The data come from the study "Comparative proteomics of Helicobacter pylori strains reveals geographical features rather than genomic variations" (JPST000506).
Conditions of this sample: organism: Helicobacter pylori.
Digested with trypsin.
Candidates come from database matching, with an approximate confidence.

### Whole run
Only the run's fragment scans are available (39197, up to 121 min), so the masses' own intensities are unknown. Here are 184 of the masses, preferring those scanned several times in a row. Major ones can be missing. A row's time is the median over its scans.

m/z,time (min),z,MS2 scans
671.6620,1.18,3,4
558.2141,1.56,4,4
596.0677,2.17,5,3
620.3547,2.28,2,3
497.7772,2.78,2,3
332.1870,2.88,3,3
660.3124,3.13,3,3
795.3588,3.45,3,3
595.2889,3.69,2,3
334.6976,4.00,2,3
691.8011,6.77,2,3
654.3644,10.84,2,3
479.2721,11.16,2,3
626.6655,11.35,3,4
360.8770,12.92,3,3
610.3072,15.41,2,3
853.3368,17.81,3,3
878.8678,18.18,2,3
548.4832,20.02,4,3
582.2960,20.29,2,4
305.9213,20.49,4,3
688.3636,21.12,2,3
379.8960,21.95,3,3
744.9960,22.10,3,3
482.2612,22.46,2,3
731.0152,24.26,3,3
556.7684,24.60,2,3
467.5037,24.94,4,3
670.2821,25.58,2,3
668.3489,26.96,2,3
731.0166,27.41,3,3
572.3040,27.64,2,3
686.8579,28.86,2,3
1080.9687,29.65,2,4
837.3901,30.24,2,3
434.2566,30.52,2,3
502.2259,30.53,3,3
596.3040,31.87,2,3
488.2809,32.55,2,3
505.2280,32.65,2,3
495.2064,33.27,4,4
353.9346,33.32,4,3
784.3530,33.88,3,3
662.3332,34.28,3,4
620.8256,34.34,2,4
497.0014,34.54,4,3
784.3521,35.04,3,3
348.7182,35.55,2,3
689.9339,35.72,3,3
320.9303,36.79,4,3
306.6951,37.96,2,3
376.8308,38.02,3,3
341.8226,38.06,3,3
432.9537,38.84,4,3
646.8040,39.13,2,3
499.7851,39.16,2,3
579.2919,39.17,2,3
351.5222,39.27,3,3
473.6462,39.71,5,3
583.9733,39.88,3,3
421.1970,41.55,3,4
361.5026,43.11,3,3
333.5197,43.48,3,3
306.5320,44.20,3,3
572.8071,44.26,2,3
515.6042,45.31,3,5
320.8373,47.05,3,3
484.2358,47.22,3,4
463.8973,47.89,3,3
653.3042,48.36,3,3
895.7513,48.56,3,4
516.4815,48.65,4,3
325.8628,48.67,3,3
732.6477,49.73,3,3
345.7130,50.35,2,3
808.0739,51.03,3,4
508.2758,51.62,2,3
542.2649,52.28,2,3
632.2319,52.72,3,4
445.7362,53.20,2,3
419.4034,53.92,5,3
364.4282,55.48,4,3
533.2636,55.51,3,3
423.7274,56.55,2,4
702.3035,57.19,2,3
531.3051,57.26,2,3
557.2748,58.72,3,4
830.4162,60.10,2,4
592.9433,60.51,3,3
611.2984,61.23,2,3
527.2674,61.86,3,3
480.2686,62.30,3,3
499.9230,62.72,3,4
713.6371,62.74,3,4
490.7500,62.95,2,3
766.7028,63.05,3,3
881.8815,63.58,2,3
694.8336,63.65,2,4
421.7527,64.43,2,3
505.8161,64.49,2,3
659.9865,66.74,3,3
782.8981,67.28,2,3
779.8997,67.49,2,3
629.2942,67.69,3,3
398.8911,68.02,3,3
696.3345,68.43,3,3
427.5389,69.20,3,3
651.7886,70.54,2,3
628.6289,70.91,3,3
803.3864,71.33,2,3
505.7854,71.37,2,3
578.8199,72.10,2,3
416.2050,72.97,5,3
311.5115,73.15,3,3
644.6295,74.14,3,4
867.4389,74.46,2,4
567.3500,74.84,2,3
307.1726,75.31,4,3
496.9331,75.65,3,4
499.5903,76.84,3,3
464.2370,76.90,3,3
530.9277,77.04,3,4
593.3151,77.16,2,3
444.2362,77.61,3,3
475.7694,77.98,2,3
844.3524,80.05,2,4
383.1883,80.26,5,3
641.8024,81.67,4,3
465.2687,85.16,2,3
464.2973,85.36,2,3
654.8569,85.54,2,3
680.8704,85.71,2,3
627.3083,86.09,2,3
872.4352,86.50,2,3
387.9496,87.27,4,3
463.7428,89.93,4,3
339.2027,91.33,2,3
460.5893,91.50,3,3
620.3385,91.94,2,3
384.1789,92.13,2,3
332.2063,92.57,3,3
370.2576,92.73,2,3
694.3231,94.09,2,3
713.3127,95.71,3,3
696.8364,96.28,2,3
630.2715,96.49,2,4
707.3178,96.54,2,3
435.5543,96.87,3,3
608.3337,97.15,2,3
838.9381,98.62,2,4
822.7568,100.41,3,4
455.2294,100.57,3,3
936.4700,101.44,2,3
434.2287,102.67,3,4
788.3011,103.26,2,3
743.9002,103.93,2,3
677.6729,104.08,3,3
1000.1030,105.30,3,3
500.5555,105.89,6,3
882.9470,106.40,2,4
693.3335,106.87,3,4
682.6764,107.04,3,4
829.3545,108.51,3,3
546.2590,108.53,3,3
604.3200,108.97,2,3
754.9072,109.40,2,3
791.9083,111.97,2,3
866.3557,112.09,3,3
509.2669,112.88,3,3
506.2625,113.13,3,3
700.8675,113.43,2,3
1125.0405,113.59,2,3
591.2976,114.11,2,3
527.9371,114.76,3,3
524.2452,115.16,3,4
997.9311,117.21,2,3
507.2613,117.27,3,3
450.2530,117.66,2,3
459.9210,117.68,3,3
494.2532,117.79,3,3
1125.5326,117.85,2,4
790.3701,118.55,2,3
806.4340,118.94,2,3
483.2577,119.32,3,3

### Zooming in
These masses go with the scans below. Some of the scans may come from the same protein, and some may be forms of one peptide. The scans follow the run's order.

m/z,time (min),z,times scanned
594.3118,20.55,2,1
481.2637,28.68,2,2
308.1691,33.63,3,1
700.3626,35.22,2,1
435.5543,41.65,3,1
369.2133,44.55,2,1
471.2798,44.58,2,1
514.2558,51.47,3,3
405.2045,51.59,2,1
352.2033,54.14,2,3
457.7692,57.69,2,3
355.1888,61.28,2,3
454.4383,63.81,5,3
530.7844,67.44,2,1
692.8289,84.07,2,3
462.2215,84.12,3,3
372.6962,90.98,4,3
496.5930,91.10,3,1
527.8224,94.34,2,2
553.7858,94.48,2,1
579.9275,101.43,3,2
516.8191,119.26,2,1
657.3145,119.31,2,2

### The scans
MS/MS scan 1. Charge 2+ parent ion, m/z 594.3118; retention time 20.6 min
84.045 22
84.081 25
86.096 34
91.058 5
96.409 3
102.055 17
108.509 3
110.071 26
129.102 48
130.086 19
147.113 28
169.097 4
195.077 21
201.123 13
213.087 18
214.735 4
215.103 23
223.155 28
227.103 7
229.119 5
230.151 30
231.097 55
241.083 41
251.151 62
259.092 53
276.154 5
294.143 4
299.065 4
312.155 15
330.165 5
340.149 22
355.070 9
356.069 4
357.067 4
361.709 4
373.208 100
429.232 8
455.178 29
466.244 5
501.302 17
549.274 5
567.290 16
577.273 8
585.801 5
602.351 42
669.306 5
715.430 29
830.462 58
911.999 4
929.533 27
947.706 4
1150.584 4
Peak annotations: y1 at 147.113, y2 at 276.154, y3 at 373.208, y4 at 501.302, y5 at 602.351, y6 at 715.430, y7 at 830.462, y8 at 929.533, b2 at 259.092, y1-H2O at 129.102, y1-NH3 at 130.086, b2-H2O at 241.083, b3-H2O at 340.149, b4-H2O at 455.178, b6-H2O at 669.306, a1 at 102.055, a2 at 231.097, a3 at 330.165, p-NH3++ at 585.801, internal EV-CO at 201.123, internal VD at 215.103, internal PE at 227.103, internal EV at 229.119, internal TK at 230.151, internal VDIT at 429.232, E-H2O immonium at 84.045, K-NH3 immonium at 84.081, L/I immonium at 86.096
Proposed peptide: EEVDITKPEK (high)
Source protein: Fumarate reductase iron-sulfur subunit (HGK51_00885, A0A086RSG6)

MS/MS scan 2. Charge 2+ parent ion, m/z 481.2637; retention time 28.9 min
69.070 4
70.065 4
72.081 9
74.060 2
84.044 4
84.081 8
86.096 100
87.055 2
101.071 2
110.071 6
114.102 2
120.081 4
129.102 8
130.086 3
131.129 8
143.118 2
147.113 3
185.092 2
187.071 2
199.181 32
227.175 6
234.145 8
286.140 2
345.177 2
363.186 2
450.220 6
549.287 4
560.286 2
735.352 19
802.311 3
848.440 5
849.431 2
Peak annotations: y1 at 147.113, y2 at 234.145, y3 at 363.186, y4 at 450.220, y5 at 549.287, y7 at 735.352, y8 at 848.440, b2 at 227.175, y1-H2O at 129.102, y1-NH3 at 130.086, y3-H2O at 345.177, a2 at 199.181, internal GE at 187.071, internal GEV at 286.140, V immonium at 72.081, E-H2O immonium at 84.044, K-NH3 immonium at 84.081, L/I immonium at 86.096
Proposed peptide: ILGEVSESK (high)
Source protein: a variant or close relative of GMP synthase [glutamine-hydrolyzing] (guaA, A0A518YEC5)

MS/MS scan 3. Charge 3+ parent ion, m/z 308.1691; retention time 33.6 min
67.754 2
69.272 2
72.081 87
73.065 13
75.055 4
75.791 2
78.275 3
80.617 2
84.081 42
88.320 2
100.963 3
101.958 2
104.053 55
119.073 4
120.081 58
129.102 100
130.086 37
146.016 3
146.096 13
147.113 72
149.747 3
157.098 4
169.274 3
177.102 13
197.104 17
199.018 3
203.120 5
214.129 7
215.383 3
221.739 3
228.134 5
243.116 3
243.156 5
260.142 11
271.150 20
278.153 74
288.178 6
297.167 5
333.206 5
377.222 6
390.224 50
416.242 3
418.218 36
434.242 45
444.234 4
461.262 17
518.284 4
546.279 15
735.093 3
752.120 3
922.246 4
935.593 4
Peak annotations: y1 at 147.113, y2 at 278.153, y3 at 377.222, y4 at 434.242, b2 at 214.129, b3 at 271.150, b4 at 418.218, b6 at 546.279, y1-H2O at 129.102, y1-NH3 at 130.086, y2-H2O at 260.142, b2-NH3 at 197.104, a3 at 243.156, a4 at 390.224, a6 at 518.284, internal GV at 157.098, internal AGV at 228.134, V immonium at 72.081, K-NH3 immonium at 84.081, M immonium at 104.053, F immonium at 120.081
Proposed peptide: GRGFAGVMK (high)
Source protein: Large ribosomal subunit protein uL3 (rplC, P56031)

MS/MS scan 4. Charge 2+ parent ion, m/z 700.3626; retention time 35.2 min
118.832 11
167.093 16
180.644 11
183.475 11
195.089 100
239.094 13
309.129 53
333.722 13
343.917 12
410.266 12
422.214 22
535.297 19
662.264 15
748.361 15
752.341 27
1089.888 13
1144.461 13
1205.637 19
Peak annotations: y8 at 752.341, y12 at 1205.637, b2 at 195.089, b3 at 309.129, b4 at 422.214, b5 at 535.297, a2 at 167.093
Proposed peptide: GHNILISGETSSGK (fairly high)
Source protein: Type II/IV secretion system ATPase subunit (RGC53_06875, A0AAW8XFG8)

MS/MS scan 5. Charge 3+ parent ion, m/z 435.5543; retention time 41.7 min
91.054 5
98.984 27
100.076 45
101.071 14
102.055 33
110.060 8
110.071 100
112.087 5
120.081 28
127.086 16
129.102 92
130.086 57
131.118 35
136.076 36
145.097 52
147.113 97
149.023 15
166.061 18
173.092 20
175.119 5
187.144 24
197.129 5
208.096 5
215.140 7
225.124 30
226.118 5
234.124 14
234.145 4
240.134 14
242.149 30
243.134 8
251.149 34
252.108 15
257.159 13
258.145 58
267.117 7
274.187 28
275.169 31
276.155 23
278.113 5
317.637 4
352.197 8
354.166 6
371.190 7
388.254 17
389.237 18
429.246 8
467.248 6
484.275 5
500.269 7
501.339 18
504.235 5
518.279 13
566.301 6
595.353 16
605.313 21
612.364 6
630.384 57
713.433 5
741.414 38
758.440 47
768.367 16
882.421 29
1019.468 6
Peak annotations: y1 at 147.113, y2 at 276.155, y3 at 389.237, y4 at 518.279, y5 at 605.313, y7 at 882.421, y8 at 1019.468, b2 at 173.092, y1-H2O at 129.102, y1-NH3 at 130.086, y2-H2O at 258.145, y4-H2O at 500.269, a2 at 145.097, internal TLH at 352.197, E immonium at 102.055, H immonium at 110.071, Y immonium at 136.076
Proposed peptide: ATLHNYSEIEK (high)
Source protein: DNA ligase (ligA, O25336)

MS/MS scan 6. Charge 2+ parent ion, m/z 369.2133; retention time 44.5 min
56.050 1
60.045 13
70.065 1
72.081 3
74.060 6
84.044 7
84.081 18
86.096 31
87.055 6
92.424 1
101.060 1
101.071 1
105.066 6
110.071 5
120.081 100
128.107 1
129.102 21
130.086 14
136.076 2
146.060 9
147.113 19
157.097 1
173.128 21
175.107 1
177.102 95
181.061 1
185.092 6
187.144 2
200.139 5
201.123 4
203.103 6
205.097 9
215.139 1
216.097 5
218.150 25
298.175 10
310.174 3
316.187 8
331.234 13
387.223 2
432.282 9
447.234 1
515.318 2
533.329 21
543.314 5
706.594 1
Peak annotations: y1 at 147.113, y2 at 218.150, y3 at 331.234, y4 at 432.282, y5 at 533.329, b2 at 205.097, y1-H2O at 129.102, y1-NH3 at 130.086, y2-H2O at 200.139, y2-NH3 at 201.123, y5-H2O at 515.318, a2 at 177.102, internal TT-CO at 175.107, internal TT-H2O at 185.092, internal TL-CO at 187.144, internal TT at 203.103, internal TL at 215.139, internal TTL-H2O at 298.175, internal TTL at 316.187, internal TTLA at 387.223, T immonium at 74.060, K-NH3 immonium at 84.081, L/I immonium at 86.096, F immonium at 120.081
Proposed peptide: GFTTLAK (low); GFTTIAK (low)
The sequence fits with Ile and with Leu.
Source protein: GMP synthase [glutamine-hydrolyzing] (guaA, A0A518YEC5)

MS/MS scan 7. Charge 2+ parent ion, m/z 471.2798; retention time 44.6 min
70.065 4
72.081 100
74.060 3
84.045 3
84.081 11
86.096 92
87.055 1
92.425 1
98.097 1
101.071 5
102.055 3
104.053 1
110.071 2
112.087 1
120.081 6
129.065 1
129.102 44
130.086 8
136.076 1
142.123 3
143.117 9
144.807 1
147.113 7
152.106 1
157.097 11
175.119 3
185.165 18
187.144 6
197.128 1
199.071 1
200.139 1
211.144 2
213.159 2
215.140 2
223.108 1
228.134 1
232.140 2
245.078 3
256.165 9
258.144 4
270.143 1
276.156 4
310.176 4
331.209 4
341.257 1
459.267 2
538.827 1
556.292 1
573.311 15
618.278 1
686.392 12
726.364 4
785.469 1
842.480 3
Peak annotations: y1 at 175.119, y2 at 232.140, y3 at 331.209, y4 at 459.267, y5 at 573.311, y6 at 686.392, y7 at 785.469, y8 at 842.480, b2 at 157.097, b3 at 256.165, a2 at 129.102, internal VI-CO at 185.165, internal IN-CO at 200.139, internal VI at 213.159, internal IN at 228.134, V immonium at 72.081, Q-NH3 immonium at 84.045, L/I immonium at 86.096, N immonium at 87.055, Q immonium at 101.071, R-NH3 immonium at 112.087
Proposed peptide: VGVINQVGR (high)
Source protein: DNA ligase (ligA, O25336)

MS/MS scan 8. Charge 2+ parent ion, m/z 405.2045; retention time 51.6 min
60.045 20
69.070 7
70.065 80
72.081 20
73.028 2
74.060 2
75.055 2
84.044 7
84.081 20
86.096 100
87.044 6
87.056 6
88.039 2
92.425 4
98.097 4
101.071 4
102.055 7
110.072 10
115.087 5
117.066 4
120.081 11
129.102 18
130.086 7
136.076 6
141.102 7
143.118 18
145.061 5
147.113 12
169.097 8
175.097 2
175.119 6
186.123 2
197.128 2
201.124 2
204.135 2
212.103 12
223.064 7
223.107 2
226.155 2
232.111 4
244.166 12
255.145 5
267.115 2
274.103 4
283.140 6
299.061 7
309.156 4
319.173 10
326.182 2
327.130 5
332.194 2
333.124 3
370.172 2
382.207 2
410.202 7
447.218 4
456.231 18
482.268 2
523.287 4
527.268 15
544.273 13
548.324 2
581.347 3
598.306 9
Peak annotations: y1 at 175.119, y3 at 319.173, y4 at 456.231, y5 at 527.268, y6 at 598.306, b3 at 212.103, b4 at 283.140, a2 at 87.056, a4 at 255.145, S immonium at 60.045, P immonium at 70.065, H immonium at 110.072
Proposed peptide: GGPAAHGSR (high)
Source protein: Large ribosomal subunit protein uL3 (rplC, P56031)

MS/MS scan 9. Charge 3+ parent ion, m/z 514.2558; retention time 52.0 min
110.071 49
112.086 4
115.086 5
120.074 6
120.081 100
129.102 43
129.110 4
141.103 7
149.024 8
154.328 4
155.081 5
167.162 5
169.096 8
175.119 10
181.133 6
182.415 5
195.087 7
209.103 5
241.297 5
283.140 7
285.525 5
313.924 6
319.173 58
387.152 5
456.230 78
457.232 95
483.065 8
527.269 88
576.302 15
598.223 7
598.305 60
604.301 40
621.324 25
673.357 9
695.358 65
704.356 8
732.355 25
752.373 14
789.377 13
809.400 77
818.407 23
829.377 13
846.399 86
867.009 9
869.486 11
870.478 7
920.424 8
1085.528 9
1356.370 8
Compared with scan 8, this peptide measures about 731.35 Da heavier. The peaks in common include that scan's y1, y3, y4, y5 and y6.
Peak annotations: y1 at 175.119, y3 at 319.173, y4 at 456.230, y5 at 527.269, y6 at 598.305, y7 at 695.358, y8 at 752.373, y9 at 809.400, b3 at 457.232, b4 at 604.301, b5 at 732.355, b6 at 789.377, b7 at 846.399, b10 at 1085.528, y10-NH3 at 920.424, b7-NH3 at 829.377, a4 at 576.302, a7 at 818.407, internal PA-CO at 141.103, internal GP at 155.081, internal PA at 169.096, internal HG at 195.087, internal AH at 209.103, internal GGPA at 283.140, H immonium at 110.071, R-NH3 immonium at 112.086, F immonium at 120.081
Proposed peptide: RWNFQGGPAAHGSR (high)
Source protein: Large ribosomal subunit protein uL3 (rplC, P56031)

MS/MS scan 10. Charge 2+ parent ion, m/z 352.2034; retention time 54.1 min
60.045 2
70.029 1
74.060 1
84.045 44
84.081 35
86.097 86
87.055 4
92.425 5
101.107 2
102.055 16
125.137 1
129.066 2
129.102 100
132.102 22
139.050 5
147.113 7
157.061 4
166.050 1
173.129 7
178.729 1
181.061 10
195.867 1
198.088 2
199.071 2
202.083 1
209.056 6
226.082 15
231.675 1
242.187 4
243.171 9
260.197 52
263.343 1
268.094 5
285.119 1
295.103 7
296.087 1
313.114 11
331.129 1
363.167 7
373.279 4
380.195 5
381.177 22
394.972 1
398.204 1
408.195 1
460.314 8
Peak annotations: y1 at 147.113, y2 at 260.197, y3 at 373.279, y4 at 460.314, b4 at 331.129, y1-H2O at 129.102, y2-H2O at 242.187, y2-NH3 at 243.171, b3-H2O at 226.082, b4-H2O at 313.114, S immonium at 60.045, K-NH3 immonium at 84.081, L/I immonium at 86.097, K immonium at 101.107
Proposed peptide: ADGSIIK (fairly high)
Source protein: Restriction endonuclease subunit S (BIZ48_02090, A0A1Q9JAG9)

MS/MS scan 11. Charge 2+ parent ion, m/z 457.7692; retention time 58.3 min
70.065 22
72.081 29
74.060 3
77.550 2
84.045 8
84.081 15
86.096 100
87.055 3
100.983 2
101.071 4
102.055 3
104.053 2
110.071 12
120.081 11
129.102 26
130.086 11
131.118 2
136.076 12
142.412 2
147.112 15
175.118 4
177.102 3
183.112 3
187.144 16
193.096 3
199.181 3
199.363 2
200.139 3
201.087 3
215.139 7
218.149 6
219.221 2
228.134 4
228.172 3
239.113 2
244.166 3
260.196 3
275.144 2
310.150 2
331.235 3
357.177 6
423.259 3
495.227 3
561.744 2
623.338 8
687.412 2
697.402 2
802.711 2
Peak annotations: y1 at 147.112, y2 at 218.149, y3 at 331.235, y6 at 687.412, b2 at 228.134, y1-H2O at 129.102, y1-NH3 at 130.086, a2 at 200.139, internal NEL at 357.177, E-H2O immonium at 84.045, K-NH3 immonium at 84.081, L/I immonium at 86.096, N immonium at 87.055, E immonium at 102.055
Proposed peptide: LNNELLAK (low); LNEINAIK (very low)
More than one sequence is compatible with the scan.
Source protein: Alpha-1-antiproteinase (SERPINA1, P34955, Bos taurus), a common contaminant, if the peptide is right

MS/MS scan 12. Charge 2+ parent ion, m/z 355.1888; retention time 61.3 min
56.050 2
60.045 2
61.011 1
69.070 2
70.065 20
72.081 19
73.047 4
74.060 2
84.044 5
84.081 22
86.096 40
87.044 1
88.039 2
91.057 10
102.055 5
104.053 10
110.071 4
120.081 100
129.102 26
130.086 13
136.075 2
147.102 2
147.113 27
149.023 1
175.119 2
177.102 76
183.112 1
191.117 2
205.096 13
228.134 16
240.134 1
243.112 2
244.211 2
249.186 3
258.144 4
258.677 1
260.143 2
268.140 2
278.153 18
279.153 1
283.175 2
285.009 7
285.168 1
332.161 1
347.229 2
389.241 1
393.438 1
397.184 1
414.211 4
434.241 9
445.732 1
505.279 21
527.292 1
Against scan 3, the neutral mass is about 213.12 Da lighter. Recurring here: that scan's y1, y2 and y4. Moved by the same mass: scan 3's b4 to 205.096 (b2 here).
Peak annotations: y1 at 147.113, y2 at 278.153, y4 at 434.241, y5 at 505.279, b2 at 205.096, y1-H2O at 129.102, y1-NH3 at 130.086, y2-H2O at 260.143, b5-H2O at 414.211, a2 at 177.102, internal AGV at 228.134, V immonium at 72.081, K-NH3 immonium at 84.081, M immonium at 104.053, F immonium at 120.081
Proposed peptide: GFAGVMK (fairly high)
Source protein: Large ribosomal subunit protein uL3 (rplC, P56031)

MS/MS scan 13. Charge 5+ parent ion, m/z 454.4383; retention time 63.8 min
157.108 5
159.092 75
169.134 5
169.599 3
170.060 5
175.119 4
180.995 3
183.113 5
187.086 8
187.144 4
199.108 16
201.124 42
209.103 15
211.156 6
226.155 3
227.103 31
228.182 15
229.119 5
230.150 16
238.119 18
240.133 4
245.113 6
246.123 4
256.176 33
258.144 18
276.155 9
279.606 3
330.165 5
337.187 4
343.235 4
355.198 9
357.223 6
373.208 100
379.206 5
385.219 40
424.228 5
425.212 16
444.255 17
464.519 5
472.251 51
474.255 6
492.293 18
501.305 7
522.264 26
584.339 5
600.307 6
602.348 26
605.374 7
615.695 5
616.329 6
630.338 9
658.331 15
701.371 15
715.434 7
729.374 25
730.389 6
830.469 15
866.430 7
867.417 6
Relative to scan 1, this peptide measures about 1080.55 Da heavier. Shared peaks include that scan's y2, y3, y4, y5, y6 and y7.
Peak annotations: y2 at 276.155, y3 at 373.208, y4 at 501.305, y5 at 602.348, y6 at 715.434, y7 at 830.469, b2 at 256.176, b3 at 385.219, b4 at 472.251, b5 at 658.331, b6 at 729.374, b7 at 866.430, y2-H2O at 258.144, y3-H2O at 355.198, y5-H2O at 584.339, a2 at 228.182, a3 at 357.223, a4 at 444.255, a5 at 630.338, a6 at 701.371, internal PE-CO at 199.108, internal VE-CO at 201.124, internal AH at 209.103, internal KP at 226.155, internal PE at 227.103, internal VE at 229.119, internal TK at 230.150, internal DIT at 330.165, internal ITK at 343.235, internal AHSK at 424.228, W immonium at 159.092
Proposed peptide: RVESWAHSKEEVDITKPEK (high)
Source protein: Fumarate reductase iron-sulfur subunit (HGK51_00885, A0A086RSG6)

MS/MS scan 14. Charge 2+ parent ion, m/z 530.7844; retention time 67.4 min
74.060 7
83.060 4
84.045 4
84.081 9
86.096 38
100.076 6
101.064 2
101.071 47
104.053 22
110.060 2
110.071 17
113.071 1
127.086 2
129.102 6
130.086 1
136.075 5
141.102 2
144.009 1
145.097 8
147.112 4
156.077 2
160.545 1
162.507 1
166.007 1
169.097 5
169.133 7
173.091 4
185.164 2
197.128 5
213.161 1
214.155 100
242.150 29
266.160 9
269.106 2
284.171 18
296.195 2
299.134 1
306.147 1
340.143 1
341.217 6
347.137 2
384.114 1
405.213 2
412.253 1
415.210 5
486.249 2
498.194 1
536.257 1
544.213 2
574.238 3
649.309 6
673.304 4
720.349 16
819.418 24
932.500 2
Peak annotations: y1 at 147.112, y2 at 284.171, y3 at 415.210, y4 at 486.249, y5 at 649.309, y6 at 720.349, y7 at 819.418, y8 at 932.500, b2 at 242.150, b3 at 341.217, b4 at 412.253, y1-H2O at 129.102, y1-NH3 at 130.086, y2-H2O at 266.160, a1 at 101.071, a2 at 214.155, internal LV-CO at 185.164, internal LV at 213.161, internal MH at 269.106, internal AMH at 340.143, internal VAYA at 405.213, K-NH3 immonium at 84.081, L/I immonium at 86.096, M immonium at 104.053, H immonium at 110.071, Y immonium at 136.075
Proposed peptide: [Carbamidomethyl]-ALVAYAMHK (fairly high)
Source protein: Large ribosomal subunit protein uL3 (rplC, P56031)

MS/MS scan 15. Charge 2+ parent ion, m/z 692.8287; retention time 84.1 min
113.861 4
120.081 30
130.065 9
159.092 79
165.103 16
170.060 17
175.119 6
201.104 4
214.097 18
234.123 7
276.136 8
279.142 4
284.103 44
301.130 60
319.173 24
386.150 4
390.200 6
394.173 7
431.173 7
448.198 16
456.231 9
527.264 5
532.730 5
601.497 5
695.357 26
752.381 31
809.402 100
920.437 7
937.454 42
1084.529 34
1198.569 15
Compared with scan 9, the neutral mass is about 156.10 Da lighter. Shared peaks include scan 9's y1, y3, y4, y5, y7, y8 and y9. Shifted by that mass: scan 9's b3 to 301.130 (b2 here), b4 to 448.198 (b3 here).
Peak annotations: y1 at 175.119, y3 at 319.173, y4 at 456.231, y5 at 527.264, y7 at 695.357, y8 at 752.381, y9 at 809.402, y10 at 937.454, y11 at 1084.529, y12 at 1198.569, b2 at 301.130, b3 at 448.198, y10-NH3 at 920.437, b2-NH3 at 284.103, b3-NH3 at 431.173, internal FQ at 276.136, F immonium at 120.081, W immonium at 159.092
Proposed peptide: WNFQGGPAAHGSR (high)
Source protein: Large ribosomal subunit protein uL3 (rplC, P56031)

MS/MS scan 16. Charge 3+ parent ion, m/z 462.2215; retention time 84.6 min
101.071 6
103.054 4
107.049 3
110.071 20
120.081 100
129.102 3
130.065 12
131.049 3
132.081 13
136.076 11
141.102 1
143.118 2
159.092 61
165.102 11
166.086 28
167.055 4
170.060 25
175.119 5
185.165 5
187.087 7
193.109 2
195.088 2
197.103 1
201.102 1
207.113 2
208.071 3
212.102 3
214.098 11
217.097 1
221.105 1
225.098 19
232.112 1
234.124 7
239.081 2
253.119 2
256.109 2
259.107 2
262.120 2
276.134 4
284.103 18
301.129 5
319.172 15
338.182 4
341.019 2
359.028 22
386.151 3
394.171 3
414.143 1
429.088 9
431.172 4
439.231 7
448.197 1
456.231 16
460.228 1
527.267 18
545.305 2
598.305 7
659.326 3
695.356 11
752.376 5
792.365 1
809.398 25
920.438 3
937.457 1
The same neutral mass as scan 15, in a different charge state. Shared peaks include that scan's y1, y3, y4, y5, y7, y8, y9 and y10.
Peak annotations: y1 at 175.119, y3 at 319.172, y4 at 456.231, y5 at 527.267, y6 at 598.305, y7 at 695.356, y8 at 752.376, y9 at 809.398, y10 at 937.457, b2 at 301.129, b3 at 448.197, y9-NH3 at 792.365, y10-NH3 at 920.438, y10-H2O++ at 460.228, b2-NH3 at 284.103, b3-NH3 at 431.172, internal HG at 195.088, internal GGP at 212.102, internal NF-CO at 234.124, internal NF at 262.120, internal FQ at 276.134, Q immonium at 101.071, H immonium at 110.071, F immonium at 120.081, W immonium at 159.092
Proposed peptide: WNFQGGPAAHGSR (high)
Source protein: Large ribosomal subunit protein uL3 (rplC, P56031)

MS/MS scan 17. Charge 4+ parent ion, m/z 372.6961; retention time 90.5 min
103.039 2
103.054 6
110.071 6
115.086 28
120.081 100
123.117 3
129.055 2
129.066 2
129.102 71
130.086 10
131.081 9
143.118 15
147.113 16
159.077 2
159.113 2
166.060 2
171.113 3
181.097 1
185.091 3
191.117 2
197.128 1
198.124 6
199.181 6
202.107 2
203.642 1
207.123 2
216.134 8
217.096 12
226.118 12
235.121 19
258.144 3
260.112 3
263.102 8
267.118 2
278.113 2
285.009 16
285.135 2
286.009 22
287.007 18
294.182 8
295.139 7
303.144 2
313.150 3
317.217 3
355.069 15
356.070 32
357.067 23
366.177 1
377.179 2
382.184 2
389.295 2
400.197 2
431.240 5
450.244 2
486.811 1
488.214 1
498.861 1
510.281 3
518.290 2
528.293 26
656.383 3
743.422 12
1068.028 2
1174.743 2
Peak annotations: y1 at 147.113, y2 at 294.182, y3 at 431.240, y4 at 528.293, y5 at 656.383, y6 at 743.422, b2 at 263.102, b4 at 488.214, y1-H2O at 129.102, y1-NH3 at 130.086, y4-H2O at 510.281, internal SAV at 258.144, internal PQS-H2O at 295.139, internal PQS at 313.150, internal SKPH at 450.244, H immonium at 110.071, F immonium at 120.081
Proposed peptide: FDPQSAVSKPHFK (high)
Source protein: Fumarate reductase iron-sulfur subunit (HGK51_00885, A0A086RSG6)

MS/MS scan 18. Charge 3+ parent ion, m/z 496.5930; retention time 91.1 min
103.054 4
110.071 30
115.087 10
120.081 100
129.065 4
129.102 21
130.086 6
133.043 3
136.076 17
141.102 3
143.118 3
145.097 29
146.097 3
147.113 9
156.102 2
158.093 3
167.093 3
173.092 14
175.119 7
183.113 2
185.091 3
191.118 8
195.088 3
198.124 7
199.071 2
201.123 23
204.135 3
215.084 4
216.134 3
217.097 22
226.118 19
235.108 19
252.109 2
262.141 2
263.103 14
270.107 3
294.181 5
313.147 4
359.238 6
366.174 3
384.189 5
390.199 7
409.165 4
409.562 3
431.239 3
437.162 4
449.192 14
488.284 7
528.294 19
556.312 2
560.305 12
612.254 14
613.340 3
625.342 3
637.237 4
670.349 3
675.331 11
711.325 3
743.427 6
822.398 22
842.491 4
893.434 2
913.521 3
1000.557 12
Same neutral mass as scan 17, at another charge. Recurring here: scan 17's b2, y1, y2, y3, y4 and y6.
Peak annotations: y1 at 147.113, y2 at 294.181, y3 at 431.239, y4 at 528.294, y6 at 743.427, y7 at 842.491, y8 at 913.521, y9 at 1000.557, y11++ at 613.340, b2 at 263.103, y1-H2O at 129.102, y1-NH3 at 130.086, a2 at 235.108, internal PQSA at 384.189, H immonium at 110.071, F immonium at 120.081
Proposed peptide: FDPQSAVSKPHFK (high)
Source protein: Fumarate reductase iron-sulfur subunit (HGK51_00885, A0A086RSG6)

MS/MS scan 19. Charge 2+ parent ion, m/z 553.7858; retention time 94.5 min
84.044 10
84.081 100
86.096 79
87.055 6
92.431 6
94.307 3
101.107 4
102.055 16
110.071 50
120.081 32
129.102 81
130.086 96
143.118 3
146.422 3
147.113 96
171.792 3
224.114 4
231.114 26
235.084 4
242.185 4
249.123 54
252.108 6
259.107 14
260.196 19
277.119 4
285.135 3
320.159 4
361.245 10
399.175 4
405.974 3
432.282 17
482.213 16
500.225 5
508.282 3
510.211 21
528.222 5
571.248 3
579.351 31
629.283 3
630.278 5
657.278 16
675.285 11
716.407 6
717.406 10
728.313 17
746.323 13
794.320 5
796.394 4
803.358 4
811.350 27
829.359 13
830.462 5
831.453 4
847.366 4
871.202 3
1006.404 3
Peak annotations: y1 at 147.113, y2 at 260.196, y3 at 361.245, y4 at 432.282, y5 at 579.351, y6 at 716.407, y7 at 830.462, b2 at 277.119, b4 at 528.222, b5 at 675.285, b6 at 746.323, b7 at 847.366, y1-H2O at 129.102, y1-NH3 at 130.086, y2-H2O at 242.185, b2-H2O at 259.107, b4-H2O at 510.211, b5-H2O at 657.278, b6-H2O at 728.313, b7-H2O at 829.359, a1 at 102.055, a2 at 249.123, a4 at 500.225, internal NH-CO at 224.114, internal NH at 252.108, internal HF at 285.135, internal FAT at 320.159, internal FNH at 399.175, E-H2O immonium at 84.044, K-NH3 immonium at 84.081, L/I immonium at 86.096, N immonium at 87.055, K immonium at 101.107, H immonium at 110.071, F immonium at 120.081
Proposed peptide: EFNHFATLK (high)
Source protein: Large ribosomal subunit protein uL3 (rplC, P56031)

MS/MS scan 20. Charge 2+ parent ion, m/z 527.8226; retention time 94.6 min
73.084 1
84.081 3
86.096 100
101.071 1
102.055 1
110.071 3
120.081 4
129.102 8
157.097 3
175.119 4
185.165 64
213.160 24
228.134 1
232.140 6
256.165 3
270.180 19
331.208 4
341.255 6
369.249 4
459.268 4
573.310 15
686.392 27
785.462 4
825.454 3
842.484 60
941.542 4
Against scan 7, the neutral mass is about 113.09 Da heavier. The peaks in common include that scan's y1, y2, y3, y4, y5, y6, y7 and y8. Moved by the same mass: that scan's b2 to 270.180 (b3 here), b3 to 369.249 (b4 here).
Peak annotations: y1 at 175.119, y2 at 232.140, y3 at 331.208, y4 at 459.268, y5 at 573.310, y6 at 686.392, y7 at 785.462, y8 at 842.484, b2 at 213.160, b3 at 270.180, b4 at 369.249, y8-NH3 at 825.454, a2 at 185.165, a4 at 341.255, internal VG-CO at 129.102, internal VG at 157.097, internal IN at 228.134, internal VGV at 256.165, L/I immonium at 86.096, Q immonium at 101.071
Proposed peptide: IVGVINQVGR (high)
Source protein: DNA ligase (ligA, O25336)

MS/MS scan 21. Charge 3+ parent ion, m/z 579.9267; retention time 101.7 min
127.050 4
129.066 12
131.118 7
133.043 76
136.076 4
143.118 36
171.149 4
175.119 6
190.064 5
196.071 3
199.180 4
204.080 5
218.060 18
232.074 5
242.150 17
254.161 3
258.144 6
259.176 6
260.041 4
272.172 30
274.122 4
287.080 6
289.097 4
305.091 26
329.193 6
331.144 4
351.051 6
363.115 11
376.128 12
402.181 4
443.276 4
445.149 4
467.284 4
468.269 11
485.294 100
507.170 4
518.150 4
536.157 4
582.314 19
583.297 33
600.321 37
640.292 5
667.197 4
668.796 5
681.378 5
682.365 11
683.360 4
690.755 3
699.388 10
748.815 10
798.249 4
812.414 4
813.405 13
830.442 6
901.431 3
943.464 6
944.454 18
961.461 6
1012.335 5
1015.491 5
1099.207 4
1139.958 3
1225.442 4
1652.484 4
Peak annotations: y1 at 175.119, y2 at 272.172, y4 at 485.294, y5 at 600.321, y6 at 699.388, y11++ at 640.292, y12++ at 668.796, y13++ at 748.815, b2 at 129.066, b3 at 242.150, b4 at 402.181, y2-H2O at 254.161, y4-H2O at 467.284, y4-NH3 at 468.269, y5-NH3 at 583.297, y6-NH3 at 682.365, y7-NH3 at 813.405, internal C[Carbamidomethyl]G-CO at 190.064, internal C[Carbamidomethyl]A-CO at 204.080, internal C[Carbamidomethyl]G at 218.060, internal C[Carbamidomethyl]A at 232.074, internal IC[Carbamidomethyl] at 274.122, internal C[Carbamidomethyl]GS-H2O at 287.080, internal C[Carbamidomethyl]GS at 305.091, internal GIC[Carbamidomethyl] at 331.144, internal C[Carbamidomethyl]AM at 363.115, internal GSC[Carbamidomethyl]A at 376.128, C(cam) immonium at 133.043
Proposed peptide: AGIC[Carbamidomethyl]GSC[Carbamidomethyl]AMMVN[Deamidated]GRPR (high)
Source protein: Fumarate reductase iron-sulfur subunit (HGK51_00885, A0A086RSG6)

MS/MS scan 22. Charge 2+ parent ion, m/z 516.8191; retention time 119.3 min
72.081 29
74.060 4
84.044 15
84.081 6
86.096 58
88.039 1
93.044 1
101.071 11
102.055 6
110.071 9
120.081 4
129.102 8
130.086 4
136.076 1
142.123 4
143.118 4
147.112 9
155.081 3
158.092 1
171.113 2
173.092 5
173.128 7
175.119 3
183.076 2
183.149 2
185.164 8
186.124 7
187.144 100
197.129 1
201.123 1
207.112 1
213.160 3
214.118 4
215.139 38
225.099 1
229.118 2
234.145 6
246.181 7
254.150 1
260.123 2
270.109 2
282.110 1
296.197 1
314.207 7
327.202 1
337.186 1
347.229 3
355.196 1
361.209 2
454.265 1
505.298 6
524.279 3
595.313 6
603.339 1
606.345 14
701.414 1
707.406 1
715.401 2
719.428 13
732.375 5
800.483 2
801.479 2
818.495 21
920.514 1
Peak annotations: y1 at 147.112, y2 at 234.145, y3 at 347.229, y5 at 505.298, y6 at 606.345, y7 at 719.428, y8 at 818.495, b2 at 215.139, b3 at 314.207, y1-H2O at 129.102, y1-NH3 at 130.086, y7-H2O at 701.414, y8-H2O at 800.483, b2-H2O at 197.129, b3-H2O at 296.197, a1 at 74.060, a2 at 187.144, internal LS-CO at 173.128, internal IV-CO at 185.164, internal LS at 201.123, internal IV at 213.160, internal TGT at 260.123, V immonium at 72.081, K-NH3 immonium at 84.081, L/I immonium at 86.096
Proposed peptide: TIVLTGTLSK (high)
Source protein: DNA ligase (ligA, O25336)

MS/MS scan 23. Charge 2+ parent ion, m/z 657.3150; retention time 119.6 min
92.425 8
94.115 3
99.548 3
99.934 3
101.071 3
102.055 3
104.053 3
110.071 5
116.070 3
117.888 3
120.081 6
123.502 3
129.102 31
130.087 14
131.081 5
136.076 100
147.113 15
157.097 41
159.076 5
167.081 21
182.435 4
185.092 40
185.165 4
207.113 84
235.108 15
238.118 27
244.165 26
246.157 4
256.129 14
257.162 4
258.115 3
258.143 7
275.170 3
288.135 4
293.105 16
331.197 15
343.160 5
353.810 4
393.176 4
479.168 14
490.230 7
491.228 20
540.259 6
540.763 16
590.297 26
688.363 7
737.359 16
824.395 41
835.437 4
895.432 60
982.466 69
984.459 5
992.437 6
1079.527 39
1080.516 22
Peak annotations: y1 at 147.113, y2 at 244.165, y3 at 331.197, y4 at 491.228, y5 at 590.297, y6 at 737.359, y7 at 824.395, y8 at 895.432, y9 at 982.466, y10 at 1079.527, y10++ at 540.259, b2 at 235.108, b5 at 490.230, y1-H2O at 129.102, y1-NH3 at 130.087, a2 at 207.113, internal SA-CO at 131.081, internal PS-CO at 157.097, internal SA at 159.076, internal PS-H2O at 167.081, internal PS at 185.092, internal PSA-H2O at 238.118, internal PSA at 256.129, internal PSAS at 343.160, internal SASF at 393.176, F immonium at 120.081, Y immonium at 136.076
Proposed peptide: AYPSASFVC[Carbamidomethyl]SPK (high)
Source protein: DNA ligase (ligA, O25336)

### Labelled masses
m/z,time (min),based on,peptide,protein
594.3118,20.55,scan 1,EEVDITKPEK,Fumarate reductase iron-sulfur subunit (A0A086RSG6)
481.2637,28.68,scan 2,ILGEVSESK,a variant or close relative of guaA
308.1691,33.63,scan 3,GRGFAGVMK,rplC
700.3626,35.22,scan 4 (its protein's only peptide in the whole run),GHNILISGETSSGK,Type II/IV secretion system ATPase subunit (A0AAW8XFG8) (rests on one peptide)
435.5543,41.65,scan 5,ATLHNYSEIEK,ligA
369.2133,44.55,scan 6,GFTTLAK (I or L uncertain),guaA
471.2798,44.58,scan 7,VGVINQVGR,ligA
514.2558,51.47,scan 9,RWNFQGGPAAHGSR,rplC
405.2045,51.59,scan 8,GGPAAHGSR,rplC
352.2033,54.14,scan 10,ADGSIIK,Restriction endonuclease subunit S (A0A1Q9JAG9)
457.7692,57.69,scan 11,LNNELLAK (uncertain),"SERPINA1 of Bos taurus, a contaminant, if the peptide is right"
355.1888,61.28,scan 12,GFAGVMK,rplC
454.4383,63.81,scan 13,RVESWAHSKEEVDITKPEK,Fumarate reductase iron-sulfur subunit (A0A086RSG6)
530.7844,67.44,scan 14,[Carbamidomethyl]-ALVAYAMHK,rplC
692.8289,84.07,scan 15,WNFQGGPAAHGSR,rplC
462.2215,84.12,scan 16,WNFQGGPAAHGSR,rplC
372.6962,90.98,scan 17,FDPQSAVSKPHFK,Fumarate reductase iron-sulfur subunit (A0A086RSG6)
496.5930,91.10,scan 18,FDPQSAVSKPHFK,Fumarate reductase iron-sulfur subunit (A0A086RSG6)
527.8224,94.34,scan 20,IVGVINQVGR,ligA
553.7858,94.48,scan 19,EFNHFATLK,rplC
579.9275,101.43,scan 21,AGIC[Carbamidomethyl]GSC[Carbamidomethyl]AMMVN[Deamidated]GRPR,Fumarate reductase iron-sulfur subunit (A0A086RSG6)
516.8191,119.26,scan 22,TIVLTGTLSK,ligA
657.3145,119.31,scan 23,AYPSASFVC[Carbamidomethyl]SPK,ligA

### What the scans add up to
- Scans 1, 13, 17, 18 and 21: 4 peptides of Fumarate reductase iron-sulfur subunit (HGK51_00885, A0A086RSG6). These scans cover residues 15-27, 62-77 and 120-138 of its 245 residues.
- Scans 2 and 6: 2 peptides of GMP synthase [glutamine-hydrolyzing] (guaA, A0A518YEC5) or of its close relatives.
- Scans 3, 8, 9, 12, 14, 15, 16 and 19: 7 peptides of Large ribosomal subunit protein uL3 (rplC, P56031). These scans cover residues 39-47, 65-73 and 102-124 of its 191 residues.
- Scans 5, 7, 20, 22 and 23: 5 peptides of DNA ligase (ligA, O25336). These scans cover residues 101-112, 316-325, 348-358 and 586-595 of its 656 residues.